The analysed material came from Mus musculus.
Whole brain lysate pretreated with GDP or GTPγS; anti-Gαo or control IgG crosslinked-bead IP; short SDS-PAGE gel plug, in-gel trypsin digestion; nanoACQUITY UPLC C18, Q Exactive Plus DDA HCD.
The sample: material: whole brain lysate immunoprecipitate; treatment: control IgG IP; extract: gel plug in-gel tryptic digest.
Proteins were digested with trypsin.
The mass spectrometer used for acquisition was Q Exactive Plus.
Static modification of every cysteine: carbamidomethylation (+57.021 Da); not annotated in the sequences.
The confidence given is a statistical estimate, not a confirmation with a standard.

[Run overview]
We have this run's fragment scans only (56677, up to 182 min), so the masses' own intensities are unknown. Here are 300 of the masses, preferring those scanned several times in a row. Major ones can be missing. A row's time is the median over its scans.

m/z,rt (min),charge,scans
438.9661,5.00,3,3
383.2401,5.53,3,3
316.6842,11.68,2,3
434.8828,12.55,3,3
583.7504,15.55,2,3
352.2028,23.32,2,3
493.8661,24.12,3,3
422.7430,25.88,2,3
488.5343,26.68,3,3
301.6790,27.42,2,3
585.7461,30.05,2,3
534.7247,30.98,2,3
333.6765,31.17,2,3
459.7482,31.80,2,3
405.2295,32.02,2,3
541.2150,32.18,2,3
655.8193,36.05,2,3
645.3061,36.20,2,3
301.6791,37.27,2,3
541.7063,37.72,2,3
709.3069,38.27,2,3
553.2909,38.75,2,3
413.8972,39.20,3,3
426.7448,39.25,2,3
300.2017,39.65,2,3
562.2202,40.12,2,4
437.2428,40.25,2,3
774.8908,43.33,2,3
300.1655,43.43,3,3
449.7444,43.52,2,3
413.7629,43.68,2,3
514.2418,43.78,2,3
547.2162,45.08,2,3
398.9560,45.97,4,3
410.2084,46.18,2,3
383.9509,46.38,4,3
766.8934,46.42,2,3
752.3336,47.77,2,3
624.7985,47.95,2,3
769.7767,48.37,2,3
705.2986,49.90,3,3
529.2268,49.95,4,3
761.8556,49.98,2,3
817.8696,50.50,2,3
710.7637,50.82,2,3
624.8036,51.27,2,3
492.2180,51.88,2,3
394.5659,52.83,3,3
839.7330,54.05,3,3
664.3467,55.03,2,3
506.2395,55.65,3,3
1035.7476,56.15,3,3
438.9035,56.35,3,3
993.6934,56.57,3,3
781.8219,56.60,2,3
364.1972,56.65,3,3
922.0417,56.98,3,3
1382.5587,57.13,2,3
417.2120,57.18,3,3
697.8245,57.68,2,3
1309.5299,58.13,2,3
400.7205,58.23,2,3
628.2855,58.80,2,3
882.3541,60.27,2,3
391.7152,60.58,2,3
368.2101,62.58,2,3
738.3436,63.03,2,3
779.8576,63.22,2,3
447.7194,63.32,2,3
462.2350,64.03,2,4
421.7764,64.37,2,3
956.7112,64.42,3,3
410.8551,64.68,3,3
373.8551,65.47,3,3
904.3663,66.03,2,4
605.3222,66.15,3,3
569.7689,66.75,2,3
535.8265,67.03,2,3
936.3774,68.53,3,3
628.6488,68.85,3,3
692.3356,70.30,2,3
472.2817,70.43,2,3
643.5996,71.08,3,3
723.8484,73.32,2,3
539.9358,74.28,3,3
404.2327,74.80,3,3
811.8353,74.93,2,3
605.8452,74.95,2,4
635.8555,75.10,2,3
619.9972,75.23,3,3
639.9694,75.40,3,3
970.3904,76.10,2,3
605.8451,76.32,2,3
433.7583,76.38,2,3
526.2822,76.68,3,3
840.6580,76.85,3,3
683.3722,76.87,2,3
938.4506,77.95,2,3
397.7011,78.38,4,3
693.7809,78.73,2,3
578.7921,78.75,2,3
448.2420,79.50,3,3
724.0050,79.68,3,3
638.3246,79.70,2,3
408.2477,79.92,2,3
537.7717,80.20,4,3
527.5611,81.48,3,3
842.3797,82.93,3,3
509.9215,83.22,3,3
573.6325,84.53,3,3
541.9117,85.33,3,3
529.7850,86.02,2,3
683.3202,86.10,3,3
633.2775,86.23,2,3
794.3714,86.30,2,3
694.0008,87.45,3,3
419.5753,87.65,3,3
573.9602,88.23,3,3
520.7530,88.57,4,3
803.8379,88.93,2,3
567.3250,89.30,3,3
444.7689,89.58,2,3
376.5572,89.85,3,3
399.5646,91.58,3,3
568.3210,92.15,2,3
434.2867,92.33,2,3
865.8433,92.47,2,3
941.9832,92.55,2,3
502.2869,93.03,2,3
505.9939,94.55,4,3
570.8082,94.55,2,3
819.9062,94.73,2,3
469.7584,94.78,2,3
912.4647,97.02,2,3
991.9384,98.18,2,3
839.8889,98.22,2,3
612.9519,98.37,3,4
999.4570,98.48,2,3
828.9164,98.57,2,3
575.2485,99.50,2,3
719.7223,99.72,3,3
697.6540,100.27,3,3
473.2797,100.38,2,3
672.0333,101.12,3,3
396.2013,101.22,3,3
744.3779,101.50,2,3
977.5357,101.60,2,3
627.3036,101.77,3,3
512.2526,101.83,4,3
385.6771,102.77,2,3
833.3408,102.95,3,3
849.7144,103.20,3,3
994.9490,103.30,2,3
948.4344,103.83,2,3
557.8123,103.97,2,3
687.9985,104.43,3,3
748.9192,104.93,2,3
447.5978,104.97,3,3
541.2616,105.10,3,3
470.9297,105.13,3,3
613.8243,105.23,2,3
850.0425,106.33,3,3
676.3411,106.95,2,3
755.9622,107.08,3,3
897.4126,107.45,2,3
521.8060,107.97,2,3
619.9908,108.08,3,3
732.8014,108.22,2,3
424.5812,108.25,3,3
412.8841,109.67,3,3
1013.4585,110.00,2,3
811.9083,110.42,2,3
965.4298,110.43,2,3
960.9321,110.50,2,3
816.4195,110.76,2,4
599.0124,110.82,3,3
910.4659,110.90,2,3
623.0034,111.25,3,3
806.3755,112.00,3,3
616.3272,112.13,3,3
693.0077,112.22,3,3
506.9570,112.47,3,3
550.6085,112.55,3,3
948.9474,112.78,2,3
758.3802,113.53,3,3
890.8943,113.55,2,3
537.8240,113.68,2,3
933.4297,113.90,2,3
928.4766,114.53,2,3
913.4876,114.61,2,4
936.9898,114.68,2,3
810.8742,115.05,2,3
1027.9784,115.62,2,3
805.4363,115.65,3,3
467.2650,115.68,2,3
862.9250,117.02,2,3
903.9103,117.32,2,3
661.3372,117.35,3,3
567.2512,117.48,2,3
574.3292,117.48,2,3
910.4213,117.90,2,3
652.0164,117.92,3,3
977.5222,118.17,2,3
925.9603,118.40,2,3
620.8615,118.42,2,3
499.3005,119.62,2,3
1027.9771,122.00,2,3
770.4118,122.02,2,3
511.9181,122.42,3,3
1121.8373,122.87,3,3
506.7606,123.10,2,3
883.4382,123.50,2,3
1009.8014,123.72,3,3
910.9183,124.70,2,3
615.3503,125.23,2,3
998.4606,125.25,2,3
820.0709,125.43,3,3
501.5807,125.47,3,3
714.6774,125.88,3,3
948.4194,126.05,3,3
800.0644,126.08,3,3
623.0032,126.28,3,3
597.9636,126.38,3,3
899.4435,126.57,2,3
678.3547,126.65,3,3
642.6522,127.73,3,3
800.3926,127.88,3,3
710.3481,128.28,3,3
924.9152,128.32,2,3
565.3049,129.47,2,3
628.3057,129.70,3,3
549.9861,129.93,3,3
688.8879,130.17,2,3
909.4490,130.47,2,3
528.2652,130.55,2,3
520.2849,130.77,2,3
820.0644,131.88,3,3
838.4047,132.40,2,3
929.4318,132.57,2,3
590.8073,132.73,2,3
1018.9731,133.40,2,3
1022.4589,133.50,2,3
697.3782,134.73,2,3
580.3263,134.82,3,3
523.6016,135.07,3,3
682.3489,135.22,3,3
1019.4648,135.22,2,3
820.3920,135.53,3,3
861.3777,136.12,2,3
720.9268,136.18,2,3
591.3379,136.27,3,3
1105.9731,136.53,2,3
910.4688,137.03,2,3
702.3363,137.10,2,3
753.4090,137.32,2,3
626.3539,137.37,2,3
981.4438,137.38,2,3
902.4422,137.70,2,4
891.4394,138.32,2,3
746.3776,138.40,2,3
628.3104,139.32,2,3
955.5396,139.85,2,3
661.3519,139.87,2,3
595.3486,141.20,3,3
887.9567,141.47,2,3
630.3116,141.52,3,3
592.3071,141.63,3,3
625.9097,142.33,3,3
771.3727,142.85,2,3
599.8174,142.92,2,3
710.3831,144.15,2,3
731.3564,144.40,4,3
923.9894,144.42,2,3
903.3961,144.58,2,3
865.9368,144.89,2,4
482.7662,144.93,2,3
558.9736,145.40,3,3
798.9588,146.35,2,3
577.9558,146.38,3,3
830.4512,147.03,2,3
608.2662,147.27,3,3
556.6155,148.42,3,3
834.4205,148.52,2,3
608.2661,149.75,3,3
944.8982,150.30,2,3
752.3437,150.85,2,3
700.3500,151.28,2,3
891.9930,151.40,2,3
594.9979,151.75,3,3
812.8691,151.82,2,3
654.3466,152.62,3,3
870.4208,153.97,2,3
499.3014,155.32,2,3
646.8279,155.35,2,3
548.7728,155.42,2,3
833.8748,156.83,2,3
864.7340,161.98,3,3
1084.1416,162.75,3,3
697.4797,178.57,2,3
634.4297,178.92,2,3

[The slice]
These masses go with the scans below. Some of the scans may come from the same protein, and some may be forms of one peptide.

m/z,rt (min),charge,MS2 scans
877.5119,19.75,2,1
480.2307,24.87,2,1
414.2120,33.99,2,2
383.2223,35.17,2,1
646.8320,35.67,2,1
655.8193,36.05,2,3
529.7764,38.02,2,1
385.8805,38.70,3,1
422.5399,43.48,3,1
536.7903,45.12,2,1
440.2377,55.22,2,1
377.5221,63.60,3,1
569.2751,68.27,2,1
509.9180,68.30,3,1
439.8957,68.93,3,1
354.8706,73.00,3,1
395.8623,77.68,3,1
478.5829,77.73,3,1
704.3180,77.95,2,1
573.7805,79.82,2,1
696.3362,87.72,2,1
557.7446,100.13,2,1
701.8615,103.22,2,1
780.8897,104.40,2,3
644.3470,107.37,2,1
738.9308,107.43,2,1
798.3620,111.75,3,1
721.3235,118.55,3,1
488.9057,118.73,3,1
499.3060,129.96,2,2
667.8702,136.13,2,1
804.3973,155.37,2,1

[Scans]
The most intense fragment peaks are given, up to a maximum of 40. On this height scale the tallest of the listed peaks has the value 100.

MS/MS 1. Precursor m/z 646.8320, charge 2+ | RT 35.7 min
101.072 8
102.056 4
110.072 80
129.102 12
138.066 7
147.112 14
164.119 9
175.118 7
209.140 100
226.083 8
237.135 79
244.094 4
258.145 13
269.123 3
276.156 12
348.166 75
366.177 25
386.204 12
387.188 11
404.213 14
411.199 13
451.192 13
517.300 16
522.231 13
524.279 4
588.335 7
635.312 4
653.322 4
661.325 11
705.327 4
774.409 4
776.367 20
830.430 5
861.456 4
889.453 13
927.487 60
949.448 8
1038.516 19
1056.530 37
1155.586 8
Proposed sequence: HVEPGNAAIQEK [99%]
Assignments: y1 147.112 | y2 276.156 | y3 404.213 | y4 517.300 | y5 588.335 | y8 830.430 | y9 927.487 | y10 1056.530 | y11 1155.586 | b2 237.135 | b3 366.177 | b7 705.327 | b8 776.367 | b9 889.453 | y1-H2O 129.102 | y2-H2O 258.145 | y3-H2O 386.204 | y3-NH3 387.188 | y10-H2O 1038.516 | b3-H2O 348.166 | a2 209.140 | a9 861.456 | PGN internal 269.123 | PGNAA internal 411.199 | PGNAAI internal 524.279 | imm Q 101.072 | imm E 102.056 | imm H 110.072

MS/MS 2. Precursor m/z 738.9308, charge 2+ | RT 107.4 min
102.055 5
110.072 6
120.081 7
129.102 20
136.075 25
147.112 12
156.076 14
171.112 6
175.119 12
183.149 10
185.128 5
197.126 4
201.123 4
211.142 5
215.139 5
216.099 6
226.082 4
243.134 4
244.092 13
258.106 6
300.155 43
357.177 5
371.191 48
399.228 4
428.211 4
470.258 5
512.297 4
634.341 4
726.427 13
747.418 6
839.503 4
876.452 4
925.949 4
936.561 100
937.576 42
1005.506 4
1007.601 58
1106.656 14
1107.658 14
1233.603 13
Proposed sequence: ADLAVAPLTITHVR [98%]
Assignments: y1 175.119 | y4 512.297 | y6 726.427 | y7 839.503 | y8 936.561 | y9 1007.601 | y10 1106.656 | b3 300.155 | b4 371.191 | b5 470.258 | AV internal 171.112 | PL-CO internal 183.149 | LA internal 185.128 | LT-H2O internal 197.126 | PL internal 211.142 | LT internal 215.139 | imm H 110.072 | y10+i 1107.658

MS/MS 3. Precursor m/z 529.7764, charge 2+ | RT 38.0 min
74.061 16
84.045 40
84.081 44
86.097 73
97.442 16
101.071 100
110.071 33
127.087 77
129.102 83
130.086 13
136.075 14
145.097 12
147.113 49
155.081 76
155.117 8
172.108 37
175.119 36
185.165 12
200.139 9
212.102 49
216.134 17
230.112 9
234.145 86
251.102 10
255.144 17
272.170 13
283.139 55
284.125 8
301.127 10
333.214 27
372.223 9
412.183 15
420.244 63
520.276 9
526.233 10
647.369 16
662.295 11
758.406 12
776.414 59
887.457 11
Proposed sequence: [+26.0157]-AGQENISVSK [90%]
Assignments: y1 147.113 | y2 234.145 | y3 333.214 | y4 420.244 | y6 647.369 | y7 776.414 | b2 155.081 | b3 283.139 | b4 412.183 | y1-H2O 129.102 | y1-NH3 130.086 | y2-H2O 216.134 | y7-H2O 758.406 | a2 127.087 | a3 255.144 | imm E-H2O 84.045 | imm K-NH3 84.081 | imm L/I 86.097 | imm Q 101.071

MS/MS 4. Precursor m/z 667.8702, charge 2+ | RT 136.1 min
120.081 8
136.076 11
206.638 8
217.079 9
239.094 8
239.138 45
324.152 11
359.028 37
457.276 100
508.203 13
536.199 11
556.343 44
Proposed sequence: unassigned

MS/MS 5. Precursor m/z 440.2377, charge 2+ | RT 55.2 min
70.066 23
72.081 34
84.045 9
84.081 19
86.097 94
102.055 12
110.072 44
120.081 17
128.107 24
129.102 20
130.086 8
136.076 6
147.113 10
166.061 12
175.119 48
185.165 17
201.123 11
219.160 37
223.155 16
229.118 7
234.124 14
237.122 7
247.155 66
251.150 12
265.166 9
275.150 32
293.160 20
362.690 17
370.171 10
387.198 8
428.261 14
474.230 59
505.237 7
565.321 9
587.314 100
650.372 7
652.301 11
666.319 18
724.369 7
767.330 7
Proposed sequence: [+42.0106]-LHISPDR [90%]
Assignments: y1 175.119 | y3 387.198 | y4 474.230 | y5 587.314 | y6 724.369 | y6(2+) 362.690 | b2 293.160 | y3-NH3 370.171 | b2-H2O 275.150 | a1 128.107 | a2 265.166 | IS internal 201.123 | HI-CO internal 223.155 | HI internal 251.150 | imm P 70.066 | imm L/I 86.097 | imm H 110.072

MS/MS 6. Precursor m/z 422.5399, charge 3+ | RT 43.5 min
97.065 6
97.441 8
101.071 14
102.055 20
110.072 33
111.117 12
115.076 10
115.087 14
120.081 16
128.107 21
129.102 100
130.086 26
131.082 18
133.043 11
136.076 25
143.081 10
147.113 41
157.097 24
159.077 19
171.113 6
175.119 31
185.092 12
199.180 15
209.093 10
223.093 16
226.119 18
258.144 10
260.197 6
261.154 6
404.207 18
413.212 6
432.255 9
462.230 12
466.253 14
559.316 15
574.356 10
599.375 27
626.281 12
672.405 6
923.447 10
Proposed sequence: SASPPSLCPHGR [85%]
Assignments: y1 175.119 | y4 466.253 | y5 626.281 | y8 923.447 | y8(2+) 462.230 | b2 159.077 | a2 131.082 | imm H 110.072 | imm C(cam) 133.043

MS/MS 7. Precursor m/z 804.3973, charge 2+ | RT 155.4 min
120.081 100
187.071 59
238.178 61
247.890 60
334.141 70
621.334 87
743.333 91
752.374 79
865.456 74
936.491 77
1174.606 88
Proposed sequence: [-17.0265]-QVFGEQALMRPTTF [90%]
Assignments: y5 621.334 | y6 752.374 | y7 865.456 | y8 936.491 | b7 743.333 | GE internal 187.071 | FGE internal 334.141 | imm F 120.081

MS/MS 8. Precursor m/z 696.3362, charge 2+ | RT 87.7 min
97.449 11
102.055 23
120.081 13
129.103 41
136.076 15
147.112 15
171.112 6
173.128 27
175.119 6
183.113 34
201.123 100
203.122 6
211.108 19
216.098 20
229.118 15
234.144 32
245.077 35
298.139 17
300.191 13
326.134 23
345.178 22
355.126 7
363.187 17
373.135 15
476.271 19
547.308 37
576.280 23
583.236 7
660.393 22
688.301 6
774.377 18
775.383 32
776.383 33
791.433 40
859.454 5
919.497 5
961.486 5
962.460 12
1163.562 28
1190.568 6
Proposed sequence: EVDEQMLAIQ[+0.9840]SK [99%]
Assignments: y1 147.112 | y2 234.144 | y3 363.187 | y4 476.271 | y5 547.308 | y6 660.393 | y7 791.433 | y8 919.497 | y10 1163.562 | b2 229.118 | y1-H2O 129.103 | y3-H2O 345.178 | b2-H2O 211.108 | b3-H2O 326.134 | b5-H2O 583.236 | a1 102.055 | a2 201.123 | DE internal 245.077 | DEQ-H2O internal 355.126 | DEQ internal 373.135

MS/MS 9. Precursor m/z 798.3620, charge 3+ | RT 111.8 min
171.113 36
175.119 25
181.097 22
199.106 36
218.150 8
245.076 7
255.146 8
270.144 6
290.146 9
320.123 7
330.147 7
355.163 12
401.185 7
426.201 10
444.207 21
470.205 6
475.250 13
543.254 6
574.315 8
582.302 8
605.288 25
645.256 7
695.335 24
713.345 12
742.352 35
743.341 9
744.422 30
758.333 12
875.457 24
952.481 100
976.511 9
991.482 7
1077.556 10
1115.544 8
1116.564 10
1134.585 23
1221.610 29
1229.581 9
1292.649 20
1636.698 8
Proposed sequence: PTMADELYDQNYPIHSVEDR [99%]
Assignments: y1 175.119 | y2 290.146 | y5 605.288 | y6 742.352 | y8 952.481 | y9 1115.544 | y10 1229.581 | b2 199.106 | b3 330.147 | b4 401.185 | b6 645.256 | b7 758.333 | b2-H2O 181.097 | a2 171.113 | DE internal 245.076

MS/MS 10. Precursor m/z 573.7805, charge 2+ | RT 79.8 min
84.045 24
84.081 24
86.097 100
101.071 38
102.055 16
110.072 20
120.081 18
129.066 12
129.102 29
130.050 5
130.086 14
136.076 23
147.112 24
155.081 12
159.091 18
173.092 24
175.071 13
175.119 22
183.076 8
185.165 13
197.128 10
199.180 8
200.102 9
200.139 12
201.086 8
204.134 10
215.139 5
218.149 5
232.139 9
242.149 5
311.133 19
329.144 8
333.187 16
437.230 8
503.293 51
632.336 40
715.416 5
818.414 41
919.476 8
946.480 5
Proposed sequence: EAQWEGLTGR [99%]
Assignments: y1 175.119 | y2 232.139 | y3 333.187 | y5 503.293 | y6 632.336 | y7 818.414 | y8 946.480 | b2 201.086 | b3 329.144 | b2-H2O 183.076 | b3-H2O 311.133 | a1 102.055 | a2 173.092 | LT-H2O internal 197.128 | AQ internal 200.102 | LT internal 215.139 | imm E-H2O 84.045 | imm L/I 86.097 | imm Q 101.071 | imm W 159.091

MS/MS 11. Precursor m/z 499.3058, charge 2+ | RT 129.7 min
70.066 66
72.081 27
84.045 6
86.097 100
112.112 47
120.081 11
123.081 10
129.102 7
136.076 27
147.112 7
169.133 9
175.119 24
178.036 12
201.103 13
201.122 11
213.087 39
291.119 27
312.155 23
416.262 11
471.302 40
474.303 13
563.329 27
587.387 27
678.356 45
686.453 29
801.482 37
Proposed sequence: VPDVLSLVR [99%]
Assignments: y1 175.119 | y4 474.303 | y5 587.387 | y6 686.453 | y7 801.482 | b3 312.155 | a2 169.133 | LS internal 201.122 | PD internal 213.087 | imm P 70.066 | imm V 72.081 | imm L/I 86.097

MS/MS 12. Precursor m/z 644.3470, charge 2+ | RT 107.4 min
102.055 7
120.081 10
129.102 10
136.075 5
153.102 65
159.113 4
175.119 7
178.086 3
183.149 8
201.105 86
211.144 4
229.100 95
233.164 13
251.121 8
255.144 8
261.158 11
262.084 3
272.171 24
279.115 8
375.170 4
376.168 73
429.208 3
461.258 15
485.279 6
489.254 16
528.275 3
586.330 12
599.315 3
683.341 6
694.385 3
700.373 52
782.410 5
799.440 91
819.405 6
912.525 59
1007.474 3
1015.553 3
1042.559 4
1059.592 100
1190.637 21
Proposed sequence: PMFIVNTNVPR [99%]
Assignments: y1 175.119 | y2 272.171 | y4 485.279 | y5 586.330 | y6 700.373 | y7 799.440 | y8 912.525 | y9 1059.592 | y10 1190.637 | b2 229.100 | b3 376.168 | b4 489.254 | y2-NH3 255.144 | y6-NH3 683.341 | y7-NH3 782.410 | y9-NH3 1042.559 | a2 201.105 | a4 461.258 | FI-CO internal 233.164 | MF-CO internal 251.121 | FI internal 261.158 | MF internal 279.115 | VNTN internal 429.208 | imm F 120.081

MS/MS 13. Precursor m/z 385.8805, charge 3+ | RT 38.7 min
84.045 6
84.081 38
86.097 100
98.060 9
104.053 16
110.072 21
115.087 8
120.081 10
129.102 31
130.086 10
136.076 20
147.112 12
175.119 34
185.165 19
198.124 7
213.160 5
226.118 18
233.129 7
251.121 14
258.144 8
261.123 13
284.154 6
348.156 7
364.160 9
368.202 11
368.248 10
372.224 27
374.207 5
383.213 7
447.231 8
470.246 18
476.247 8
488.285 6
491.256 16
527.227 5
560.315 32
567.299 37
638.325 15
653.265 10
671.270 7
Proposed sequence: KSPYLPSAHR [99%]
Assignments: y1 175.119 | y3 383.213 | y4 470.246 | y5 567.299 | y5(2+) 284.154 | b4 476.247 | b9(2+) 491.256 | b2-H2O 198.124 | PY-CO internal 233.129 | PY internal 261.123 | SPY internal 348.156 | PYL internal 374.207 | imm K-NH3 84.081 | imm L/I 86.097 | imm H 110.072 | imm Y 136.076

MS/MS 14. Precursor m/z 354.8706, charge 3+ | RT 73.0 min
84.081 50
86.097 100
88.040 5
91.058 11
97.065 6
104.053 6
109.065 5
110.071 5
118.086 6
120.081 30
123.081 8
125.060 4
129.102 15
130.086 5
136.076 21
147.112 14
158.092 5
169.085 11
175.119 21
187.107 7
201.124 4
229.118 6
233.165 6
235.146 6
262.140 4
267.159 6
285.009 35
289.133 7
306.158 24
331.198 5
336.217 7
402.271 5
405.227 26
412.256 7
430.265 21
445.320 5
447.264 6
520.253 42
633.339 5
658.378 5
Proposed sequence: KTTVLDVMR [99%]
Assignments: y1 175.119 | y2 306.158 | y3 405.227 | y4 520.253 | y5 633.339 | b3 331.198 | b4 430.265 | b6 658.378 | y1-NH3 158.092 | y2-NH3 289.133 | b4-H2O 412.256 | a4 402.271 | TV internal 201.124 | LD internal 229.118 | imm K-NH3 84.081 | imm L/I 86.097 | imm D 88.040 | imm M 104.053

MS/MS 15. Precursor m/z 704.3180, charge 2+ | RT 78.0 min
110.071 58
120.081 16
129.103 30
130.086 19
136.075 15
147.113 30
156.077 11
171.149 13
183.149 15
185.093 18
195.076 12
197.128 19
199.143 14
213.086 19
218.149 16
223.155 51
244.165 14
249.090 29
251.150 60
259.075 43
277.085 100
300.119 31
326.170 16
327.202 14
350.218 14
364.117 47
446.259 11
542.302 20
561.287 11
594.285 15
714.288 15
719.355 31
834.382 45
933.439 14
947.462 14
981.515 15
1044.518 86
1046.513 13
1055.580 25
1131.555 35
Proposed sequence: M[+15.9949]ESPIDSADDLAK [99%]
Assignments: y1 147.113 | y2 218.149 | y4 446.259 | y5 561.287 | y7 719.355 | y8 834.382 | y9 947.462 | y10 1044.518 | y11 1131.555 | b2 277.085 | b3 364.117 | y1-H2O 129.103 | y1-NH3 130.086 | b2-CH4SO 213.086 | b2-H2O 259.075 | b3-CH4SO 300.119 | a2 249.090 | SP internal 185.093 | PID internal 326.170

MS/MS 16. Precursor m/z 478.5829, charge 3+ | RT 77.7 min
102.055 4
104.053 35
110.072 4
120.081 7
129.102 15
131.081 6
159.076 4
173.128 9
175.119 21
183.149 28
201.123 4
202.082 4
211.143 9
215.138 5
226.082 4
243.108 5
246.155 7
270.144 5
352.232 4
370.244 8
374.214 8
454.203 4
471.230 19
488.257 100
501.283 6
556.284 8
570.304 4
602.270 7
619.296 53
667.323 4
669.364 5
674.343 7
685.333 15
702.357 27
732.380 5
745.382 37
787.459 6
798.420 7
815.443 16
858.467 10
Proposed sequence: KIQMSNLMNQAR [99%]
Assignments: y1 175.119 | y2 246.155 | y3 374.214 | y4 488.257 | y5 619.296 | y6 732.380 | b3 370.244 | b4 501.283 | b6 702.357 | b7 815.443 | y4-NH3 471.230 | y5-NH3 602.270 | b3-H2O 352.232 | b5-H2O 570.304 | b6-NH3 685.333 | b7-NH3 798.420 | SN internal 202.082 | NQ internal 243.108 | imm M 104.053

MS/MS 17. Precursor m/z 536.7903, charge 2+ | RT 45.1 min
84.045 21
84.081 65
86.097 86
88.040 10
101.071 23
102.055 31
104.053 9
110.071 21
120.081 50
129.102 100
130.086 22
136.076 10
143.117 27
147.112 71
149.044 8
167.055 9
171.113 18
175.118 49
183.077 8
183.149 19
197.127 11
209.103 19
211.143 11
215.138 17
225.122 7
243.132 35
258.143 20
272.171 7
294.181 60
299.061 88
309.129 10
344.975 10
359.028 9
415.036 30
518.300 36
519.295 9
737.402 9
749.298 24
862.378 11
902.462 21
Proposed sequence: unassigned

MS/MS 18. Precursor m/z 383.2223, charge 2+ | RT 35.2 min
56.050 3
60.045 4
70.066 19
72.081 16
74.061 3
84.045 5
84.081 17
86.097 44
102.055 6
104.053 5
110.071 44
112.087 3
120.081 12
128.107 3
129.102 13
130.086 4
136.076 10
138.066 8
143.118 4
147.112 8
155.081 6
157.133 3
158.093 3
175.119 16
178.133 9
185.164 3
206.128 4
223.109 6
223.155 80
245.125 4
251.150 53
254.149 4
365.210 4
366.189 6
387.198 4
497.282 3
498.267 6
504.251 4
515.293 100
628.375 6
Proposed sequence: HLPGVSR [95%]
Assignments: y1 175.119 | y5 515.293 | y6 628.375 | b2 251.150 | y1-NH3 158.093 | y2-NH3 245.125 | y5-H2O 497.282 | y5-NH3 498.267 | a2 223.155 | PG internal 155.081 | PGV internal 254.149 | imm S 60.045 | imm P 70.066 | imm V 72.081 | imm L/I 86.097 | imm H 110.071 | imm R-NH3 112.087

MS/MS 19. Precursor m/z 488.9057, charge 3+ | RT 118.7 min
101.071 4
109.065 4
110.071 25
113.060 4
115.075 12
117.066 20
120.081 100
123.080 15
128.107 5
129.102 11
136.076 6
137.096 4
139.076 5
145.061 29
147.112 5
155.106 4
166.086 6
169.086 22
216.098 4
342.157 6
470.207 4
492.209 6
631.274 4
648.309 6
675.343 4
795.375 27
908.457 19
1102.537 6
Proposed sequence: SGAFGHLFRPDNF [99%]
Assignments: y1 166.086 | y4 492.209 | y5 648.309 | y6 795.375 | y7 908.457 | y9 1102.537 | b2 145.061 | b3 216.098 | a2 117.066 | FGH internal 342.157 | imm H 110.071 | imm F 120.081

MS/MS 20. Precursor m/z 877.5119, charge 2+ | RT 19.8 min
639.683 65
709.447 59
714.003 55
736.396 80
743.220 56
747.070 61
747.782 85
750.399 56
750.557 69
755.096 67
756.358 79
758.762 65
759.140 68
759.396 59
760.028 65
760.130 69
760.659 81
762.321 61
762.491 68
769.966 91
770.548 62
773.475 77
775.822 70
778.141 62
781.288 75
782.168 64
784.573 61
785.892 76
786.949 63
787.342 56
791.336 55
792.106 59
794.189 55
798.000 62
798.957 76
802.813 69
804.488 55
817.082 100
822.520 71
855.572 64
Proposed sequence: not identified

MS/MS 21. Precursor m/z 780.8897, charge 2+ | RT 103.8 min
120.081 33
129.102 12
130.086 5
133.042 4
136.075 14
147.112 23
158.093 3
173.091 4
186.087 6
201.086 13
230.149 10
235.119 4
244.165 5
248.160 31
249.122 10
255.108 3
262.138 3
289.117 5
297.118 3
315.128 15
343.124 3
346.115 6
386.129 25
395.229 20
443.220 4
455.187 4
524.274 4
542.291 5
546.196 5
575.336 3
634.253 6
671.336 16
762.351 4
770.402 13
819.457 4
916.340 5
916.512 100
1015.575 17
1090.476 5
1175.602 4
Proposed sequence: AENACVPPFTVEVK [99%]
Assignments: y1 147.112 | y5 575.336 | y7 819.457 | y8 916.512 | y9 1015.575 | y10 1175.602 | b2 201.086 | b3 315.128 | b5 546.196 | y1-H2O 129.102 | y1-NH3 130.086 | b3-H2O 297.118 | a2 173.091 | NA-CO internal 158.093 | NA internal 186.087 | FT internal 249.122 | NAC internal 346.115 | PPFTV internal 542.291 | PPFTVE internal 671.336 | imm F 120.081 | imm C(cam) 133.042

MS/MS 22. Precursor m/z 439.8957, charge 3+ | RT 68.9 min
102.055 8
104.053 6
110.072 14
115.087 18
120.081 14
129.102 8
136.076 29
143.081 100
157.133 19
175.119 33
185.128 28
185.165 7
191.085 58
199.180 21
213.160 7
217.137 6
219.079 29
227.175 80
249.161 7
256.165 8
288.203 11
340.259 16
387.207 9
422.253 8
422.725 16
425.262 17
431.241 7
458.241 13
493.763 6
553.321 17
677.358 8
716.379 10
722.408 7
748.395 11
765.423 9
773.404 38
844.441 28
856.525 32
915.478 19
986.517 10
Proposed sequence: SMIAAAGYQHIR [99%]
Assignments: y1 175.119 | y2 288.203 | y3 425.262 | y4 553.321 | y5 716.379 | y6 773.404 | y6(2+) 387.207 | y7 844.441 | y7(2+) 422.725 | y8 915.478 | y8(2+) 458.241 | y9 986.517 | y9(2+) 493.763 | b2 219.079 | a2 191.085 | AA-CO internal 115.087 | AA internal 143.081 | IA-CO internal 157.133 | IA internal 185.128 | IAA internal 256.165 | imm M 104.053 | imm H 110.072 | imm Y 136.076

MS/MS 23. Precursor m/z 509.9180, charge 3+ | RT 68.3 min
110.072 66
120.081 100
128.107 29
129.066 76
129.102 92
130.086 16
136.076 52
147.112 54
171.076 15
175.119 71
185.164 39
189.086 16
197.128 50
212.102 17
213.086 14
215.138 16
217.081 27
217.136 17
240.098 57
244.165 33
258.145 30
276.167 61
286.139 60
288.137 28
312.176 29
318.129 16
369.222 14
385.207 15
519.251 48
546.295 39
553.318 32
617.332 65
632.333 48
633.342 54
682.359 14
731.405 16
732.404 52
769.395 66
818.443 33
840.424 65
Proposed sequence: EQTSELASELQHR [95%]
Assignments: y1 175.119 | y2 312.176 | y4 553.318 | y5 682.359 | y6 769.395 | y6(2+) 385.207 | y7 840.424 | b2-H2O 240.098 | TSE internal 318.129 | imm H 110.072

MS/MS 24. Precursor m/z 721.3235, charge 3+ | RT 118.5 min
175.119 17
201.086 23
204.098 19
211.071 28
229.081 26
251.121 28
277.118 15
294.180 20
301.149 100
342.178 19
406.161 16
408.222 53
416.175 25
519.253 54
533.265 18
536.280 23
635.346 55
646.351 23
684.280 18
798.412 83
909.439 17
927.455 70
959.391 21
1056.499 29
Proposed sequence: [+42.0106]-ADETKDEQFEEYVQNFK [85%]
Assignments: y2 294.180 | y3 408.222 | y4 536.280 | y5 635.346 | y6 798.412 | y7 927.455 | y8 1056.499 | b2 229.081 | b8 959.391 | y4-NH3 519.253 | y7-H2O 909.439 | b2-H2O 211.071 | b6-H2O 684.280 | a2 201.086 | FE internal 277.118 | VQN internal 342.178 | FEE internal 406.161

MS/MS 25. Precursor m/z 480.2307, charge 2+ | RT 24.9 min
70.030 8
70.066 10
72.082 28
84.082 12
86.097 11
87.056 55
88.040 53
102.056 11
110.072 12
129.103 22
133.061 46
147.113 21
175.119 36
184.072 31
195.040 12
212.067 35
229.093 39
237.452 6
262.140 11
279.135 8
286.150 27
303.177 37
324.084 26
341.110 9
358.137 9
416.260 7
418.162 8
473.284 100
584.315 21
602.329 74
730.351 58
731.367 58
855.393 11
Proposed sequence: NNEEGIQR [99%]
Assignments: y1 175.119 | y2 303.177 | y3 416.260 | y4 473.284 | y5 602.329 | y6 731.367 | b2 229.093 | b3 358.137 | y2-NH3 286.150 | y5-H2O 584.315 | b2-NH3 212.067 | b3-NH3 341.110 | a1 87.056 | imm L/I 86.097 | imm E 102.056

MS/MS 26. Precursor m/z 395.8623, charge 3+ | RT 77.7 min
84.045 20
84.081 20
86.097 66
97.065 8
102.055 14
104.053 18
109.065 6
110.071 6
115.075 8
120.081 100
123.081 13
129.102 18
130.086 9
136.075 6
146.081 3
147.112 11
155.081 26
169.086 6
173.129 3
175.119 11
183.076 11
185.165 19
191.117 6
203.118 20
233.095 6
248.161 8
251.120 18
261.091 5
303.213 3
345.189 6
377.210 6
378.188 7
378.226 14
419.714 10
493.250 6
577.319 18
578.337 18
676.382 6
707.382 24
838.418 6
Proposed sequence: EAFMEQFRK [99%]
Assignments: y1 147.112 | y2 303.213 | y4 578.337 | y5 707.382 | y6 838.418 | y6(2+) 419.714 | y7(2+) 493.250 | y1-H2O 129.102 | y1-NH3 130.086 | y5-H2O(2+) 345.189 | b2-H2O 183.076 | a1 102.055 | ME-CO internal 233.095 | ME internal 261.091 | imm E-H2O 84.045 | imm K-NH3 84.081 | imm M 104.053 | imm F 120.081

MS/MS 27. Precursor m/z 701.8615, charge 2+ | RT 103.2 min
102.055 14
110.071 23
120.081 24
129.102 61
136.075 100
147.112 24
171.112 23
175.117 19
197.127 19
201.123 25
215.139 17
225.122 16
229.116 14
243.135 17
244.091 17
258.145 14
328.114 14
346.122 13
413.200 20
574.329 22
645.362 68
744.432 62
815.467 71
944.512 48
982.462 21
Proposed sequence: ETDLEAVATAVQR [99%]
Assignments: y1 175.117 | y5 574.329 | y6 645.362 | y7 744.432 | y8 815.467 | y9 944.512 | b3 346.122 | b3-H2O 328.114 | a1 102.055 | AV internal 171.112 | DL-CO internal 201.123 | DL internal 229.116

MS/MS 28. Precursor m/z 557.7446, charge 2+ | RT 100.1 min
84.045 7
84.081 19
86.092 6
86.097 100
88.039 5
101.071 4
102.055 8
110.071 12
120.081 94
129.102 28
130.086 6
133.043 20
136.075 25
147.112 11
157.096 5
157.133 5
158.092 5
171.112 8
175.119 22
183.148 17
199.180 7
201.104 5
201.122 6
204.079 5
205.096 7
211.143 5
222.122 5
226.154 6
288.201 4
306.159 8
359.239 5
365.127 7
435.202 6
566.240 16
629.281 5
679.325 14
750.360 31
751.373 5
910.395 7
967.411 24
Proposed sequence: FGCALMEMR [99%]
Assignments: y1 175.119 | y2 306.159 | y3 435.202 | y4 566.240 | y5 679.325 | y6 750.360 | y7 910.395 | y8 967.411 | b2 205.096 | b3 365.127 | y1-NH3 158.092 | imm E-H2O 84.045 | imm L/I 86.097 | imm E 102.055 | imm F 120.081 | imm C(cam) 133.043

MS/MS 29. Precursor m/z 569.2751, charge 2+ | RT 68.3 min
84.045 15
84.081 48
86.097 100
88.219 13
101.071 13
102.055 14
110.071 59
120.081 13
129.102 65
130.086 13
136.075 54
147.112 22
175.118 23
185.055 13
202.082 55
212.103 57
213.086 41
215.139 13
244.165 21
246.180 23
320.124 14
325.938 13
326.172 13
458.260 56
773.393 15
Proposed sequence: SNYSDIPDVK [99%]
Assignments: y1 147.112 | y2 246.180 | y4 458.260 | y7 773.393 | b2 202.082 | y1-H2O 129.102 | y1-NH3 130.086 | b2-NH3 185.055 | PD internal 213.086 | DIP internal 326.172 | imm K-NH3 84.081 | imm L/I 86.097 | imm Y 136.075

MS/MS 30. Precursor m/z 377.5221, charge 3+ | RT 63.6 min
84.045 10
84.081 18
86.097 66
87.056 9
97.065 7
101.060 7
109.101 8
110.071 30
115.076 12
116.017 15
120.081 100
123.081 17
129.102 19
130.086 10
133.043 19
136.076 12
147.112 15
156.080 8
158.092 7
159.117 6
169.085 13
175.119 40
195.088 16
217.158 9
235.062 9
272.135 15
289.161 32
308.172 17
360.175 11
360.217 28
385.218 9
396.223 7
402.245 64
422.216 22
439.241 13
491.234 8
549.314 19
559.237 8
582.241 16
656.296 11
Proposed sequence: HGINCFINR [99%]
Assignments: y1 175.119 | y2 289.161 | y3 402.245 | y4 549.314 | b2 195.088 | b3 308.172 | b4 422.216 | b5 582.241 | y1-NH3 158.092 | y2-NH3 272.135 | y3-NH3 385.218 | imm L/I 86.097 | imm N 87.056 | imm H 110.071 | imm F 120.081 | imm C(cam) 133.043

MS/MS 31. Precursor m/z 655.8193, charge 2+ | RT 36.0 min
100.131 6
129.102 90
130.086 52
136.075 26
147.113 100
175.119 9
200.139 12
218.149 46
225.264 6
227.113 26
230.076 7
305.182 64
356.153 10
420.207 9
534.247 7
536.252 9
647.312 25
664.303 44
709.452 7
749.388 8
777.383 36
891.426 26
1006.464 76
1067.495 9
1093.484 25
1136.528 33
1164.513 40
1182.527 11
Proposed sequence: SREYQLNDSAK [99%]
Assignments: y1 147.113 | y2 218.149 | y3 305.182 | y4 420.207 | y5 534.247 | y9 1067.495 | b4 536.252 | b5 664.303 | b6 777.383 | b7 891.426 | b8 1006.464 | b9 1093.484 | b10 1164.513 | y1-H2O 129.102 | y1-NH3 130.086 | y2-H2O 200.139 | b2-NH3 227.113 | b3-NH3 356.153 | a6 749.388 | a10 1136.528 | p-NH3(2+) 647.312 | ND internal 230.076 | imm Y 136.075

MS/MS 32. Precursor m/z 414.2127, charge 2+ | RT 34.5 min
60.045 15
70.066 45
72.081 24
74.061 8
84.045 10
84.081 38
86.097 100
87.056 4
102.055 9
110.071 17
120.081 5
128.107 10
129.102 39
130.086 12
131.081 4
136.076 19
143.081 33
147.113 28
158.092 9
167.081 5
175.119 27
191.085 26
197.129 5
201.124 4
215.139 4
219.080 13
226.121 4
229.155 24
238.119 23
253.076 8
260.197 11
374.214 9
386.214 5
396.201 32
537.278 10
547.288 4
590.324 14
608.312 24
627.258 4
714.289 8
Proposed sequence: unknown

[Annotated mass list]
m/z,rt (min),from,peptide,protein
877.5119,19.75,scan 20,unassigned,-
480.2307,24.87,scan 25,NNEEGIQR,Grik3
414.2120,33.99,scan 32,unassigned,-
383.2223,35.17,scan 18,HLPGVSR,Pgam5
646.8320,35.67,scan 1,HVEPGNAAIQEK,Hagh
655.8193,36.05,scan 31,SREYQLNDSAK,Gnao1
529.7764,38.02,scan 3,[+26.0157]-AGQENISVSK,Atp1a2
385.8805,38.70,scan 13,KSPYLPSAHR,Tubg1 (or a close relative)
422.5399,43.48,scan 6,SASPPSLCPHGR,Pld4
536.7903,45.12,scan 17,unassigned,-
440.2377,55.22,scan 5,[+42.0106]-LHISPDR,Mif
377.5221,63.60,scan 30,HGINCFINR,Cct2
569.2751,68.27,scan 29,SNYSDIPDVK,Lrrc8b
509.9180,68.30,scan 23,EQTSELASELQHR,Gripap1
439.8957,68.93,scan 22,SMIAAAGYQHIR,Mlst8
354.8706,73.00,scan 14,KTTVLDVMR,Tubg1 (or a close relative)
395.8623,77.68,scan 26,EAFMEQFRK,Tubg1
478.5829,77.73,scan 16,KIQMSNLMNQAR,Atp6v1e1
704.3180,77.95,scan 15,M[+15.9949]ESPIDSADDLAK,Grik3 (or a close relative)
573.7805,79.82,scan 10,EAQWEGLTGR,Grik3
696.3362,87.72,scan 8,EVDEQMLAIQ[+0.9840]SK,Tubb3
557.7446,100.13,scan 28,FGCALMEMR,Nos1
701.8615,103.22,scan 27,ETDLEAVATAVQR,Exoc3
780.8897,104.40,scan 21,AENACVPPFTVEVK,Gatm
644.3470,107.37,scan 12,PMFIVNTNVPR,Mif
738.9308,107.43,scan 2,ADLAVAPLTITHVR,Grik3
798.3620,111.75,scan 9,PTMADELYDQNYPIHSVEDR,Gatm
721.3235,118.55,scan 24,[+42.0106]-ADETKDEQFEEYVQNFK,Amph
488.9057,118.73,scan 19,SGAFGHLFRPDNF,Tubb3
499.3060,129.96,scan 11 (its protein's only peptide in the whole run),VPDVLSLVR,Camk2b (rests on one peptide)
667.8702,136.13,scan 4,unassigned,-
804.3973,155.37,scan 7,[-17.0265]-QVFGEQALMRPTTF,Rmc1

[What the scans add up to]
- Scans 2, 10, 15 and 25: 4 peptides of Glutamate receptor ionotropic, kainate 3 (Grik3, B1AS29). These scans cover residues 368-377, 512-525, 666-678 and 721-728 of its 919 residues. 1 of the peptides could also come from a close relative.
- Scans 5 and 12: 2 peptides of Macrophage migration inhibitory factor (Mif, P34884). These scans cover residues 2-12 and 88-94 of its 115 residues.
- Scans 8 and 19: 2 peptides of Tubulin beta-3 chain (Tubb3, Q9ERD7). These scans cover residues 78-90 and 325-336 of its 450 residues.
- Scans 9 and 21: 2 peptides of Glycine amidinotransferase, mitochondrial (Gatm, Q9D964). These scans cover residues 83-96 and 216-235 of its 423 residues.
- Scans 13, 14 and 26: 3 peptides of Tubulin gamma-1 chain (Tubg1, P83887). These scans cover residues 287-295, 363-372 and 402-410 of its 451 residues. 2 of the peptides could also come from a close relative.